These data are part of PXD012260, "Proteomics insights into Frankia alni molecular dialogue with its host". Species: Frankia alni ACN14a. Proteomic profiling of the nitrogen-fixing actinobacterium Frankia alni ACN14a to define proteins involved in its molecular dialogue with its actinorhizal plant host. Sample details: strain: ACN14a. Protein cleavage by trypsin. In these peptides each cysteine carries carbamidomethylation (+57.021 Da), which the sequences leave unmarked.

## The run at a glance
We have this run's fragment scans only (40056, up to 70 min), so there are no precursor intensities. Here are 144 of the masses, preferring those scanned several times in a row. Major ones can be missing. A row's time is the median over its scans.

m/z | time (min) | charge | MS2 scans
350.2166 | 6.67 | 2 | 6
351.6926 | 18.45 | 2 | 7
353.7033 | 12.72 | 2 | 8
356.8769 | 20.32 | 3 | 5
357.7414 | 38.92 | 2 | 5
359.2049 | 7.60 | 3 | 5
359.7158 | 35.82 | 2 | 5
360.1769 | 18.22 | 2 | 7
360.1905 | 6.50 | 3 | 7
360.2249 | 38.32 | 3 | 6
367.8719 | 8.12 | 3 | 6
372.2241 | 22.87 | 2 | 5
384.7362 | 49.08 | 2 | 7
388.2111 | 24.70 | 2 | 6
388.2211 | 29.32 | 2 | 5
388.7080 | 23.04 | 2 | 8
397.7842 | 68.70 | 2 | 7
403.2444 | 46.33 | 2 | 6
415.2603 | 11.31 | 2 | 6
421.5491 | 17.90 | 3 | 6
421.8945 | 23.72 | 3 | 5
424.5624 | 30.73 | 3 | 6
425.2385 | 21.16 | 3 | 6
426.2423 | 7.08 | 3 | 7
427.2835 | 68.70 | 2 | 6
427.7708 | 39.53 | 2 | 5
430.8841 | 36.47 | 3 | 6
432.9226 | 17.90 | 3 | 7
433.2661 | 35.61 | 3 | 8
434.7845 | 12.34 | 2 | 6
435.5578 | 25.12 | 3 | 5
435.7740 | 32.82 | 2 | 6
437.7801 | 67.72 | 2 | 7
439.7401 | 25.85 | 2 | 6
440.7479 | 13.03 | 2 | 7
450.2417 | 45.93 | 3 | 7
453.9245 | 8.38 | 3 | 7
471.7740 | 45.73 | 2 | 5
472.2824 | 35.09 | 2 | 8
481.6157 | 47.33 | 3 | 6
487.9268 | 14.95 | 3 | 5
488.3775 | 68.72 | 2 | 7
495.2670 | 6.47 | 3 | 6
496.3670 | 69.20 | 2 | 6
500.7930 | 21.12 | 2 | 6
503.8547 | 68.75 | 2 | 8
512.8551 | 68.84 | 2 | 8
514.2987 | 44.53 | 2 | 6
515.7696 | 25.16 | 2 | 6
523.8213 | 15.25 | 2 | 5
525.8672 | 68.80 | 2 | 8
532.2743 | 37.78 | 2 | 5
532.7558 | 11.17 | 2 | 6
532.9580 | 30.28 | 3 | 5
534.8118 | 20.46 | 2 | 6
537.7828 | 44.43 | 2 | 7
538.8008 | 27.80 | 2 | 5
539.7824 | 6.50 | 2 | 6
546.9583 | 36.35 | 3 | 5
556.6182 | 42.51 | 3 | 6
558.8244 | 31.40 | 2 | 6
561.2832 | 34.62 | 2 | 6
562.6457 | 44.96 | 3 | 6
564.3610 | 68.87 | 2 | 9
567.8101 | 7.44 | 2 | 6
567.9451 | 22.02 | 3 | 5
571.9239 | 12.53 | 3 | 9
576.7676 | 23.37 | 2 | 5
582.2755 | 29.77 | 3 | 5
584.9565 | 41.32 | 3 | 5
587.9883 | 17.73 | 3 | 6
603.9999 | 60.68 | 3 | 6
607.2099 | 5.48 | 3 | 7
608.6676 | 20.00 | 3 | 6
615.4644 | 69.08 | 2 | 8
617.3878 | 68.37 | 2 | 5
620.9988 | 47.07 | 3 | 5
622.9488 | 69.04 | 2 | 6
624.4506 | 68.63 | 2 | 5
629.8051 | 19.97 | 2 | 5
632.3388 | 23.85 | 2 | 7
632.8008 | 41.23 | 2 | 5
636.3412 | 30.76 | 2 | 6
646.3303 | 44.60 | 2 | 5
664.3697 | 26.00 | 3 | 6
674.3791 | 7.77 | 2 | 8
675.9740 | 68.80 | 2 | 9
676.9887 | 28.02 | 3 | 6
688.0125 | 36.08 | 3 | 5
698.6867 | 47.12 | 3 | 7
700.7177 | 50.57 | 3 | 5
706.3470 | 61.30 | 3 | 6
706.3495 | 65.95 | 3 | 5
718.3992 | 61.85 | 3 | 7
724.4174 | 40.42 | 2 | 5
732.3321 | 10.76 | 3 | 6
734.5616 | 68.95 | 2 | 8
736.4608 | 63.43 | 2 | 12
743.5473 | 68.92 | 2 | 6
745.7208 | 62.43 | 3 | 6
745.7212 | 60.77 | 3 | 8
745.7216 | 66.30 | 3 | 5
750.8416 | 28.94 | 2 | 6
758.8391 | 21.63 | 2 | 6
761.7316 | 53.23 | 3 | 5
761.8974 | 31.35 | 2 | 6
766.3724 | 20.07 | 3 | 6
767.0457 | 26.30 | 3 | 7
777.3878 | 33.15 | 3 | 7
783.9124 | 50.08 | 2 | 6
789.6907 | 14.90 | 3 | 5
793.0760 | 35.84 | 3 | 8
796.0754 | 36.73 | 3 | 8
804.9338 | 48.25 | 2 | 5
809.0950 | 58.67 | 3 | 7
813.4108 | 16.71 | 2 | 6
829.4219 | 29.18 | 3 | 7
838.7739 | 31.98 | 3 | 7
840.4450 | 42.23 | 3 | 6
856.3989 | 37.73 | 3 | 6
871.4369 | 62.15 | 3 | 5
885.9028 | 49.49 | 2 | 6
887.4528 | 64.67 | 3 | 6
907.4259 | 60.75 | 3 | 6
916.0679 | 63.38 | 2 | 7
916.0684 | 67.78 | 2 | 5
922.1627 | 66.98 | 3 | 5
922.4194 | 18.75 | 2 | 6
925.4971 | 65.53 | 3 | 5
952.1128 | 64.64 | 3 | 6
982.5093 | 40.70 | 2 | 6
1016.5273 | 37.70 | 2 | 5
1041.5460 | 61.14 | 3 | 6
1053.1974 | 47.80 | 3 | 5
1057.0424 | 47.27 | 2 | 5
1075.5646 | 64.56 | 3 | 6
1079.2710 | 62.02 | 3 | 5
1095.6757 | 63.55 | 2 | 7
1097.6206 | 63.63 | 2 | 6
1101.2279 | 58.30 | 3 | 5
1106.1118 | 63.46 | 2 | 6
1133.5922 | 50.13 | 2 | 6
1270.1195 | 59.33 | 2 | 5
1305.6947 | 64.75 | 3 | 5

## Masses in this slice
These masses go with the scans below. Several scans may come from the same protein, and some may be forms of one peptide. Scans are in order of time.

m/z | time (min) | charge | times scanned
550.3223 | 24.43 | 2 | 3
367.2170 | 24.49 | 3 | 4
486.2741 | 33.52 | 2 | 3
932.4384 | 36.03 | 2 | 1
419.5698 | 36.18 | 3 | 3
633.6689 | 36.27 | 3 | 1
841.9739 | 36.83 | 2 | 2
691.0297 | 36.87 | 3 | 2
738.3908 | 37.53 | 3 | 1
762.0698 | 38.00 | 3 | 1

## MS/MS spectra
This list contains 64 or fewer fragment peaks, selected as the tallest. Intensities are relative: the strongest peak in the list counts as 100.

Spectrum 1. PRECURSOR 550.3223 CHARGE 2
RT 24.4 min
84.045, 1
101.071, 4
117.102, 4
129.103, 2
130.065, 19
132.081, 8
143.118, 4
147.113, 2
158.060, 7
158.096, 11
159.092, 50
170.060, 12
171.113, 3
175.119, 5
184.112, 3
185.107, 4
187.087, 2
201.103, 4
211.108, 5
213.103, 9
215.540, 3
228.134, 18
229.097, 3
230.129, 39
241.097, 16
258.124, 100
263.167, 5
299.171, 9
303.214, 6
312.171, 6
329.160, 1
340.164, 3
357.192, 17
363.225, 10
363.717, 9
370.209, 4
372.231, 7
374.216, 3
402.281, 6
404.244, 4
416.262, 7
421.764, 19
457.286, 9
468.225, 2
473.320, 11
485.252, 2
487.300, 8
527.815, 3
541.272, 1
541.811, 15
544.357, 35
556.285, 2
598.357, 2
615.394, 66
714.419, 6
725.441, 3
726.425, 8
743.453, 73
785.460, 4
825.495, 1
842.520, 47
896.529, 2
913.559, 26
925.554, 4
Best candidate: WAVQAAAVRK
Reliability: 0.99
Assignments: 84.045 imm. Q-NH3, 101.071 imm. Q, 129.103 y1-H2O, 143.118 AV-CO internal, 147.113 y1, 159.092 imm. W, 171.113 AV internal, 228.134 VQ internal, 230.129 a2, 258.124 b2, 299.171 AVQ internal, 303.214 y2, 357.192 b3, 363.717 y7-NH3++, 370.209 AVQA internal, 372.231 y7++, 402.281 y3, 421.764 y8++, 457.286 y9++, 468.225 b4-NH3, 473.320 y4, 485.252 b4, 541.811 parent-NH3++, 544.357 y5, 556.285 b5, 615.394 y6, 726.425 y7-NH3, 743.453 y7, 825.495 y8-NH3, 842.520 y8, 896.529 y9-NH3, 913.559 y9

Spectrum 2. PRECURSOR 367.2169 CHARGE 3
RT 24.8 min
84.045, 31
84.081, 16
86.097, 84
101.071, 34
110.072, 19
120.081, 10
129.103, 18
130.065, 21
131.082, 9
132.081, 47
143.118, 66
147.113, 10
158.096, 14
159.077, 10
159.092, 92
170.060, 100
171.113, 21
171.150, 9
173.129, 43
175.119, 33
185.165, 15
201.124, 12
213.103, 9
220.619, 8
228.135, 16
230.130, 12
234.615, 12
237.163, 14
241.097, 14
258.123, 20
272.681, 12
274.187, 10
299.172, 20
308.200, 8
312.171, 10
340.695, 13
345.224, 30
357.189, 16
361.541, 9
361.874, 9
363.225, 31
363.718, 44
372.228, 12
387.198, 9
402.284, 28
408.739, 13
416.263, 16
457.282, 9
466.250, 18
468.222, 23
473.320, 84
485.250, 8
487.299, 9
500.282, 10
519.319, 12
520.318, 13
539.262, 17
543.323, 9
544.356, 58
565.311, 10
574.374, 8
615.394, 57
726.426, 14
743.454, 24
The same neutral mass as scan 1, at another charge and at about the same time. The peaks in common include that scan's y1, y3, y4, y5, y6, y7, y7++ and y9++.
Best candidate: WAVQAAAVRK
Reliability: 0.99
Assignments: 84.045 imm. Q-NH3, 84.081 imm. K-NH3, 101.071 imm. Q, 129.103 y1-H2O, 147.113 y1, 159.092 imm. W, 230.130 a2, 237.163 y4++, 258.123 b2, 272.681 y5++, 299.172 AVQ internal, 308.200 y6++, 357.189 b3, 361.541 parent-NH3+++, 361.874 parent-NH3+++ isotope, 363.718 y7-NH3++, 372.228 y7++, 402.284 y3, 457.282 y9++, 468.222 b4-NH3, 473.320 y4, 485.250 b4, 539.262 b5-NH3, 544.356 y5, 615.394 y6, 726.426 y7-NH3, 743.454 y7

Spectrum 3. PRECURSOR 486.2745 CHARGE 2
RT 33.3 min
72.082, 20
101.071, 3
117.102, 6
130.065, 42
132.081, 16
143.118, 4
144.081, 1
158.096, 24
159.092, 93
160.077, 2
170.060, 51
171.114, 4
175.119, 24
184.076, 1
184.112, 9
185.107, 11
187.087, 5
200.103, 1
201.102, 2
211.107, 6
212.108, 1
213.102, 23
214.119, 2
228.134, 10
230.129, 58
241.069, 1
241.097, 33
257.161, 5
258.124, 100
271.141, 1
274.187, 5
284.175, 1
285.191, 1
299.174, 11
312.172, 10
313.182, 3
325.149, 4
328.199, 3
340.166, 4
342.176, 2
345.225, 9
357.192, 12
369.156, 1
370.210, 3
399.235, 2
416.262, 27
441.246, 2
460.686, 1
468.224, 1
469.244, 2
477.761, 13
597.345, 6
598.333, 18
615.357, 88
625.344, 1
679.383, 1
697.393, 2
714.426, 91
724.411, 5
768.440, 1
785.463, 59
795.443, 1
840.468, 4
Relative to scan 2, the neutral mass is about 128.09 Da lighter. Shared peaks include that scan's b2 and b3. Shifted by that mass: scan 2's y3 to 274.187 (y2 here), y4 to 345.225 (y3 here), y5 to 416.262 (y4 here), y7 to 615.357 (y6 here).
Best candidate: WAVQAAAVR
Reliability: 0.99
Assignments: 72.082 imm. V, 101.071 imm. Q, 143.118 AV-CO internal, 159.092 imm. W, 171.114 AV internal, 175.119 y1, 200.103 QA internal, 214.119 AAA internal, 228.134 VQ internal, 230.129 a2, 257.161 y2-NH3, 258.124 b2, 271.141 QAA internal, 274.187 y2, 299.174 AVQ internal, 328.199 y3-NH3, 342.176 QAAA internal, 345.225 y3, 357.192 b3, 370.210 AVQA internal, 399.235 y4-NH3, 416.262 y4, 468.224 b4-NH3, 477.761 parent-NH3++, 598.333 y6-NH3, 615.357 y6, 697.393 y7-NH3, 714.426 y7, 768.440 y8-NH3, 785.463 y8

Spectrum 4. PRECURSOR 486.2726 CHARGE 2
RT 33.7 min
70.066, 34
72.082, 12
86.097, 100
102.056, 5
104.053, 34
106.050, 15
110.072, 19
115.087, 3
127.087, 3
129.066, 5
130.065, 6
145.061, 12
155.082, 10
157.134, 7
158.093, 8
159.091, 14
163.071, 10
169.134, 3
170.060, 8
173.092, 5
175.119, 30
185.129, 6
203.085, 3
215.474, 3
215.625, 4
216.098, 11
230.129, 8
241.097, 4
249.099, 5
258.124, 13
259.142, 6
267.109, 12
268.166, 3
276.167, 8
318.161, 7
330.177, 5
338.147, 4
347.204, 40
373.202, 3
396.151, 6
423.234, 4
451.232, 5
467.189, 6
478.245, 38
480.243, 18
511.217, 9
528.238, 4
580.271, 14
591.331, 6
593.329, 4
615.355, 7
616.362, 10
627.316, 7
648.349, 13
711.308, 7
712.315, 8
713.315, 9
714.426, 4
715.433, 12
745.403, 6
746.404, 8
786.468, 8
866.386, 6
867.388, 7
Same precursor as scan 3 and at about the same time. Recurring here: scan 3's b2, y1, y6 and y7.
Best candidate: WAVQAAAVR
Reliability: 0.90
Assignments: 72.082 imm. V, 158.093 y1-NH3, 159.091 imm. W, 175.119 y1, 230.129 a2, 258.124 b2, 615.355 y6, 714.426 y7
Probable co-eluting peptide: LAEHEMPGLMATR (3+), giving 185.129 b2, 276.167 y2, 347.204 y3, 451.232 b4, 478.245 y4, 580.271 b5, 591.331 y5, 648.349 y6, 745.403 y7

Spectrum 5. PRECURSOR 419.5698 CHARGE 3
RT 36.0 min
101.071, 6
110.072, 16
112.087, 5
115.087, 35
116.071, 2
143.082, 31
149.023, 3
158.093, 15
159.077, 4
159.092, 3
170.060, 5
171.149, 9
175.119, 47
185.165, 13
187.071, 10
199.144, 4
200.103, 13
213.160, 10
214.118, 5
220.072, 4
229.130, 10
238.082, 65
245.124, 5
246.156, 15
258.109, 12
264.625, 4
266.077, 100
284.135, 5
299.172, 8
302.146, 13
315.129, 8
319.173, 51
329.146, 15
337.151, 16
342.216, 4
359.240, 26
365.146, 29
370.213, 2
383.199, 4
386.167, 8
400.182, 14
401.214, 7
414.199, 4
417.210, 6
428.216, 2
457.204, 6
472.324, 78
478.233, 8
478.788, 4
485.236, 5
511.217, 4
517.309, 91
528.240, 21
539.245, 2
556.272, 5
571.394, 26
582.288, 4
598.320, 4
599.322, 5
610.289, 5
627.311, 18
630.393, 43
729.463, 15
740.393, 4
Best candidate: AAADAQVLVVGSR
Reliability: 0.99
Assignments: 101.071 imm. Q, 112.087 imm. R-NH3, 115.087 a2, 143.082 b2, 158.093 y1-NH3, 159.077 AD-CO internal, 171.149 VV-CO internal, 175.119 y1, 185.165 VL-CO internal, 187.071 AD internal, 199.144 VV internal, 200.103 AQ internal, 213.160 VL internal, 214.118 b3, 245.124 y2-NH3, 258.109 AAD internal, 299.172 AQV internal, 302.146 y3-NH3, 315.129 DAQ internal, 319.173 y3, 329.146 b4, 386.167 ADAQ internal, 400.182 b5, 401.214 y4-NH3, 414.199 DAQV internal, 511.217 b6-NH3, 517.309 y5, 528.240 b6, 610.289 b7-NH3, 627.311 b7, 630.393 y6, 729.463 y7, 740.393 b8

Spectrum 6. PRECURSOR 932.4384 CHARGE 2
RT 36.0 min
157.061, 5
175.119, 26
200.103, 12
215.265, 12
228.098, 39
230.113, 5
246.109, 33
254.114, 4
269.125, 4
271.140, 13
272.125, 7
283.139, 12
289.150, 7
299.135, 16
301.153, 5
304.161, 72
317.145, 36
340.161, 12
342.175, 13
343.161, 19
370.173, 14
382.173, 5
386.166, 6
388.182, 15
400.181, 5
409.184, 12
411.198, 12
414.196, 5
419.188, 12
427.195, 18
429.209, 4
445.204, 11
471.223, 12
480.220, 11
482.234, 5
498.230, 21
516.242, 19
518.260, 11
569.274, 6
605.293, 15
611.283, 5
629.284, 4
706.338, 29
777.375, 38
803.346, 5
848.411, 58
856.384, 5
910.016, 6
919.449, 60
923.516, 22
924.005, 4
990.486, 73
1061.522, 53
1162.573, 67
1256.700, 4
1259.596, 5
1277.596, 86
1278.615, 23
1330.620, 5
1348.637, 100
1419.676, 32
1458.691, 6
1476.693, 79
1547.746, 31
Best candidate: SSAAAGAADTAAAAATSVDER
Reliability: 0.99
Assignments: 157.061 b2-H2O, 175.119 y1, 200.103 AAG internal, 228.098 b3-H2O, 230.113 SAA internal, 246.109 b3, 271.140 AAAG internal, 289.150 a4, 299.135 b4-H2O, 301.153 SAAA internal, 304.161 y2, 317.145 b4, 370.173 b5-H2O, 388.182 b5, 419.188 y3, 427.195 b6-H2O, 445.204 b6, 498.230 b7-H2O, 516.242 b7, 518.260 y4, 569.274 b8-H2O, 605.293 y5, 706.338 y6, 777.375 y7, 803.346 b10, 848.411 y8, 856.384 b11-H2O, 919.449 y9, 990.486 y10, 1061.522 y11, 1162.573 y12, 1259.596 b16, 1277.596 y13, 1330.620 y14-H2O, 1348.637 y14, 1419.676 y15, 1458.691 y16-H2O, 1476.693 y16

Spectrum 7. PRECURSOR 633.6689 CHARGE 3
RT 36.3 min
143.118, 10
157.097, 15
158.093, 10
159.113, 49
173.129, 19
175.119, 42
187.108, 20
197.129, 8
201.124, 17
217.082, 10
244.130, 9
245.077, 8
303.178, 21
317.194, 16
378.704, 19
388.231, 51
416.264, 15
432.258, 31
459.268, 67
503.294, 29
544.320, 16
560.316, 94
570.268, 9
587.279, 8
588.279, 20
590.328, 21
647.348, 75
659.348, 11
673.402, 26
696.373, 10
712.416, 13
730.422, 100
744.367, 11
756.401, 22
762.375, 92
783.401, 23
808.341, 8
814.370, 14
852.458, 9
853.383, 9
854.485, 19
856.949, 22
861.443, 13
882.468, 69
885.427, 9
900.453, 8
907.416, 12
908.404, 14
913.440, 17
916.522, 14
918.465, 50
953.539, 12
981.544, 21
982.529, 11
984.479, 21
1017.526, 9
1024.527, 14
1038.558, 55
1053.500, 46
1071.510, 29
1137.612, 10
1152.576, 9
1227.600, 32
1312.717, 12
Best candidate: SVDERPVVVGVDGSAGSLR
Reliability: 0.99
Assignments: 157.097 VG internal, 158.093 y1-NH3, 159.113 a2, 173.129 SL-CO internal, 175.119 y1, 187.108 b2, 197.129 PV internal, 201.124 SL internal, 217.082 DE-CO internal, 245.077 DE internal, 432.258 y4, 503.294 y5, 560.316 b11-H2O++, 587.279 b5, 590.328 y6, 647.348 y7, 744.367 y8-H2O, 762.375 y8, 783.401 b7, 856.949 y17++, 861.443 y9, 882.468 b8, 900.453 y10-H2O, 918.465 y10, 953.539 a9, 981.544 b9, 1017.526 y11, 1038.558 b10, 1312.717 y14

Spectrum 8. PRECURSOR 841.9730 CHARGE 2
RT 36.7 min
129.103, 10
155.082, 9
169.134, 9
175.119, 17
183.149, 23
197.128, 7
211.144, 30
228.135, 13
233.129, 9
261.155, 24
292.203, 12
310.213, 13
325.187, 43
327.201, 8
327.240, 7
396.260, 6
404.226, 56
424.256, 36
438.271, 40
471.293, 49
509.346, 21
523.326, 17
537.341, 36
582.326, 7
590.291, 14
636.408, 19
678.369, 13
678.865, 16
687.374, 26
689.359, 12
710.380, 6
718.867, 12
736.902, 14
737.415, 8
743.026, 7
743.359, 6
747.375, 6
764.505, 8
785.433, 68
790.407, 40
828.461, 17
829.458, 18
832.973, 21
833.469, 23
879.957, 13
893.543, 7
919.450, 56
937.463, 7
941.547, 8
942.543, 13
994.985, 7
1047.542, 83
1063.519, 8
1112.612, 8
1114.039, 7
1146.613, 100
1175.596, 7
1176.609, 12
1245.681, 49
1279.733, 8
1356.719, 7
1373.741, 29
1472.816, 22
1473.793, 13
Best candidate: LPVQVVKETVADSAAR
Reliability: 0.99
Assignments: 169.134 PV-CO internal, 175.119 y1, 183.149 a2, 197.128 PV internal, 211.144 b2, 228.135 VQ internal, 292.203 b3-H2O, 310.213 b3, 325.187 PVQ internal, 327.201 VQV internal, 327.240 VVK internal, 404.226 y4, 424.256 PVQV internal, 438.271 b4, 509.346 a5, 523.326 PVQVV internal, 537.341 b5, 590.291 y6, 636.408 b6, 678.369 y13-H2O++, 678.865 y13-NH3++, 687.374 y13++, 689.359 y7, 736.902 y14++, 764.505 b7, 785.433 y15++, 790.407 y8, 832.973 parent-H2O++, 833.469 parent-NH3++, 893.543 b8, 919.450 y9, 1047.542 y10, 1146.613 y11, 1245.681 y12, 1279.733 b12, 1356.719 y13-NH3, 1373.741 y13, 1472.816 y14
Probable co-eluting peptide: STGPYSM[Oxidation]ITQQPLGGK (2+), giving 261.155 y3, 471.293 y5, 828.461 y8, 941.547 y9

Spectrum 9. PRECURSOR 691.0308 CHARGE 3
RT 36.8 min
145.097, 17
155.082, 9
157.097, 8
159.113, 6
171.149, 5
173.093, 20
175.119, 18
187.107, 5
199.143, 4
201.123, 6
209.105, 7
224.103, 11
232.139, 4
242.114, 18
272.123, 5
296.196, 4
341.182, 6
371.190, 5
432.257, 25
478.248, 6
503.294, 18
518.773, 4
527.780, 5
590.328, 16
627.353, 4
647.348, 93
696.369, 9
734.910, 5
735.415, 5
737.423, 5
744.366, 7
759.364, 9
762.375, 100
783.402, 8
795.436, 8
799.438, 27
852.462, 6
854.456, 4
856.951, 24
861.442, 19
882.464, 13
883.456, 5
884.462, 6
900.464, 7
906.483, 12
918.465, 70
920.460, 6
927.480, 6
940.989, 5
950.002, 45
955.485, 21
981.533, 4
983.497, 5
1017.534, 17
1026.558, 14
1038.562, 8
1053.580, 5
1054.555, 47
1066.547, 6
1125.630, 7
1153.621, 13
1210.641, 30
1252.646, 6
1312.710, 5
Against scan 7, the neutral mass is about 172.09 Da heavier. The peaks in common include scan 7's y5, y6, y7, y8, y9, y10, y11 and y17++. Shifted by that mass: scan 7's b5 to 759.364 (b7 here), b7 to 955.485 (b9 here), b8 to 1054.555 (b10 here), b9 to 1153.621 (b11 here), b10 to 1210.641 (b12 here).
Best candidate: ATSVDERPVVVGVDGSAGSLR
Reliability: 0.99
Assignments: 145.097 a2, 155.082 b2-H2O, 157.097 VG internal, 159.113 SV-CO internal, 171.149 VV-CO internal, 173.093 b2, 175.119 y1, 187.107 SV internal, 199.143 VV internal, 201.123 SL internal, 242.114 b3-H2O, 272.123 GVD internal, 296.196 PVV internal, 341.182 b4-H2O, 432.257 y4, 478.248 b9++, 503.294 y5, 518.773 b10-H2O++, 527.780 b10++, 590.328 y6, 647.348 y7, 734.910 y15++, 735.415 y15++ isotope, 744.366 y8-H2O, 759.364 b7, 762.375 y8, 799.438 y16++, 856.951 y17++, 861.442 y9, 906.483 y18++, 918.465 y10, 940.989 y19-H2O++, 950.002 y19++, 955.485 b9, 1017.534 y11, 1026.558 a10, 1054.555 b10, 1125.630 a11, 1153.621 b11, 1210.641 b12

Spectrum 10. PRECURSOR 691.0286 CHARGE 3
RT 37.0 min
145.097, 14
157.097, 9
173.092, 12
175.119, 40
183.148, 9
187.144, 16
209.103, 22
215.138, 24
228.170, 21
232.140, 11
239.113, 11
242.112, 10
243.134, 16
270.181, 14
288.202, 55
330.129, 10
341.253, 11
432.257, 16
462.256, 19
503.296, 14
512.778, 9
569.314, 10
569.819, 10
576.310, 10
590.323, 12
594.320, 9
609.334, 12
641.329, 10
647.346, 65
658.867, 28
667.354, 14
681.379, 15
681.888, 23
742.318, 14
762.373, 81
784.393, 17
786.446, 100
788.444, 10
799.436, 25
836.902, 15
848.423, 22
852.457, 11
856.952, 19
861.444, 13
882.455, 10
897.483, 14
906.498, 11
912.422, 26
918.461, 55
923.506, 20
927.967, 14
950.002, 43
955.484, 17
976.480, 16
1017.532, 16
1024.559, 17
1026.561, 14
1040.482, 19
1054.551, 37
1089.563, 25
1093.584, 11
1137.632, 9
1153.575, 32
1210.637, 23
The same precursor as scan 9 and at about the same time. The peaks in common include scan 9's y7, y8, y9, y10, y11, y16++, y17++ and y19++.
Best candidate: ATSVDERPVVVGVDGSAGSLR
Reliability: 0.99
Assignments: 145.097 a2, 157.097 VG internal, 173.092 b2, 175.119 y1, 242.112 b3-H2O, 288.202 y2, 432.257 y4, 503.296 y5, 590.323 y6, 647.346 y7, 667.354 y20+++, 762.373 y8, 799.436 y16++, 848.423 y17-NH3++, 856.952 y17++, 861.444 y9, 897.483 y18-H2O++, 918.461 y10, 950.002 y19++, 955.484 b9, 1017.532 y11, 1026.561 a10, 1054.551 b10, 1210.637 b12

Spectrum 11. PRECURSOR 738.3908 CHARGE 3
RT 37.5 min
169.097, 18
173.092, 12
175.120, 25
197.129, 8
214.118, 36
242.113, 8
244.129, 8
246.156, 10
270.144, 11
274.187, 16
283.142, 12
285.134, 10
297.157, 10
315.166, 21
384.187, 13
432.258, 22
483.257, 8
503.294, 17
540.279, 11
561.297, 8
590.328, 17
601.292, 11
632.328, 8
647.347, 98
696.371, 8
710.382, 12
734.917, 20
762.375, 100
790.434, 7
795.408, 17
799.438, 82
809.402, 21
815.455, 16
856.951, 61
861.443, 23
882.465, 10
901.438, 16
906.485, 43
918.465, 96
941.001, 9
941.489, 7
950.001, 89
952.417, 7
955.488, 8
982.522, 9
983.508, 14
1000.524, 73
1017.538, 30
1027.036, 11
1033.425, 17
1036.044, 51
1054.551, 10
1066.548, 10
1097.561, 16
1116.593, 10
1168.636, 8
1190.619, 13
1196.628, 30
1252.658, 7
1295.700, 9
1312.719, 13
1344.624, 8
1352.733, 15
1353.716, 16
Compared with scan 9, this peptide measures about 142.08 Da heavier. The peaks in common include scan 9's y9, y10, y11, y15++, y16++, y17++, y18++ and y19++. Moved by the same mass: scan 9's b2 to 315.166 (b4 here), b7 to 901.438 (b9 here), b9 to 1097.561 (b11 here), b10 to 1196.628 (b12 here), b11 to 1295.700 (b13 here).
Best candidate: AAATSVDERPVVVGVDGSAGSLR
Reliability: 0.99
Assignments: 173.092 AT internal, 175.120 y1, 197.129 PV internal, 214.118 b3, 244.129 AAT internal, 297.157 b4-H2O, 315.166 b4, 384.187 b5-H2O, 432.258 y4, 483.257 b6-H2O, 503.294 y5, 540.279 b11-H2O++, 590.328 y6, 647.347 y7, 734.917 y15++, 762.375 y8, 790.434 y16-H2O++, 799.438 y16++, 856.951 y17++, 861.443 y9, 901.438 b9, 906.485 y18++, 918.465 y10, 941.001 y19-H2O++, 941.489 y19-NH3++, 950.001 y19++, 1000.524 y20++, 1017.538 y11, 1027.036 y21-H2O++, 1036.044 y21++, 1097.561 b11, 1116.593 y12, 1168.636 a12, 1196.628 b12, 1295.700 b13, 1312.719 y14

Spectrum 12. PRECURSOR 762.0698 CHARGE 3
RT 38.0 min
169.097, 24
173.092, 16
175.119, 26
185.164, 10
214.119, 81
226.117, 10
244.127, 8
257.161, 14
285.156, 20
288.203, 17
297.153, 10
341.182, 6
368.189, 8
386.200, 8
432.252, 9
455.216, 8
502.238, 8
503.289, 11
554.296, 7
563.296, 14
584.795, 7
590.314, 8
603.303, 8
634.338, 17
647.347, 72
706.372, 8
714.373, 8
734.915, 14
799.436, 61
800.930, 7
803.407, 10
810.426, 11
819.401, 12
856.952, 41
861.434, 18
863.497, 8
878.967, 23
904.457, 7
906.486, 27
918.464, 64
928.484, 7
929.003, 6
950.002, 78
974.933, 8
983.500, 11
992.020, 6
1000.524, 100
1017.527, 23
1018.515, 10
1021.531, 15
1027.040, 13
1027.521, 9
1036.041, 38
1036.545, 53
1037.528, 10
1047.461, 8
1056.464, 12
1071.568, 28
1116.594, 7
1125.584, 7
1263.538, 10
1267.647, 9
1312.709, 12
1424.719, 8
Relative to scan 11, the neutral mass is about 71.04 Da heavier. The peaks in common include that scan's y14, y15++, y16++, y17++, y18++, y19++, y20++ and y21++. Shifted by that mass: that scan's b4 to 386.200 (b5 here), b12 to 1267.647 (b13 here).
Best candidate: AAAATSVDERPVVVGVDGSAGSLR
Reliability: 0.99
Assignments: 173.092 AT internal, 175.119 y1, 214.119 b3, 257.161 a4, 285.156 b4, 288.203 y2, 368.189 b5-H2O, 386.200 b5, 432.252 y4, 455.216 b6-H2O, 503.289 y5, 554.296 b7-H2O, 584.795 b12++, 590.314 y6, 634.338 b13++, 647.347 y7, 734.915 y15++, 799.436 y16++, 810.426 b17-H2O++, 856.952 y17++, 861.434 y9, 906.486 y18++, 918.464 y10, 950.002 y19++, 992.020 y20-NH3++, 1000.524 y20++, 1017.527 y11, 1027.040 y21-H2O++, 1027.521 y21-NH3++, 1036.041 y21++, 1036.545 y21++ isotope, 1071.568 y22++, 1116.594 y12, 1267.647 b13, 1312.709 y14

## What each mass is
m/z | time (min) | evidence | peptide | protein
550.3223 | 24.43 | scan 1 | WAVQAAAVRK | Stress-inducible protein putative adenine nucleotide-binding domain (Q0RHY8)
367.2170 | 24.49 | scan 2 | WAVQAAAVRK | Stress-inducible protein putative adenine nucleotide-binding domain (Q0RHY8)
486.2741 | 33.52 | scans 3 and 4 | WAVQAAAVR | Stress-inducible protein putative adenine nucleotide-binding domain (Q0RHY8)
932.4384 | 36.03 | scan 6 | SSAAAGAADTAAAAATSVDER | Stress-inducible protein putative adenine nucleotide-binding domain (Q0RHY8)
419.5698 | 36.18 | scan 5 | AAADAQVLVVGSR | Stress-inducible protein putative adenine nucleotide-binding domain (Q0RHY8)
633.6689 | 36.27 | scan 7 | SVDERPVVVGVDGSAGSLR | Stress-inducible protein putative adenine nucleotide-binding domain (Q0RHY8)
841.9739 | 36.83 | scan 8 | LPVQVVKETVADSAAR | Stress-inducible protein putative adenine nucleotide-binding domain (Q0RHY8)
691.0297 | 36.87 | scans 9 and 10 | ATSVDERPVVVGVDGSAGSLR | Stress-inducible protein putative adenine nucleotide-binding domain (Q0RHY8)
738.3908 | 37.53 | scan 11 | AAATSVDERPVVVGVDGSAGSLR | Stress-inducible protein putative adenine nucleotide-binding domain (Q0RHY8)
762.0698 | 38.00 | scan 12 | AAAATSVDERPVVVGVDGSAGSLR | Stress-inducible protein putative adenine nucleotide-binding domain (Q0RHY8)

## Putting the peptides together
- Scans 1, 2, 3, 4, 5, 6, 7, 8, 9, 10, 11 and 12: 9 peptides of Stress-inducible protein putative adenine nucleotide-binding domain (FRAAL4243, Q0RHY8). These scans cover residues 142-176, 180-189, 239-254 and 259-271 of its 300 residues.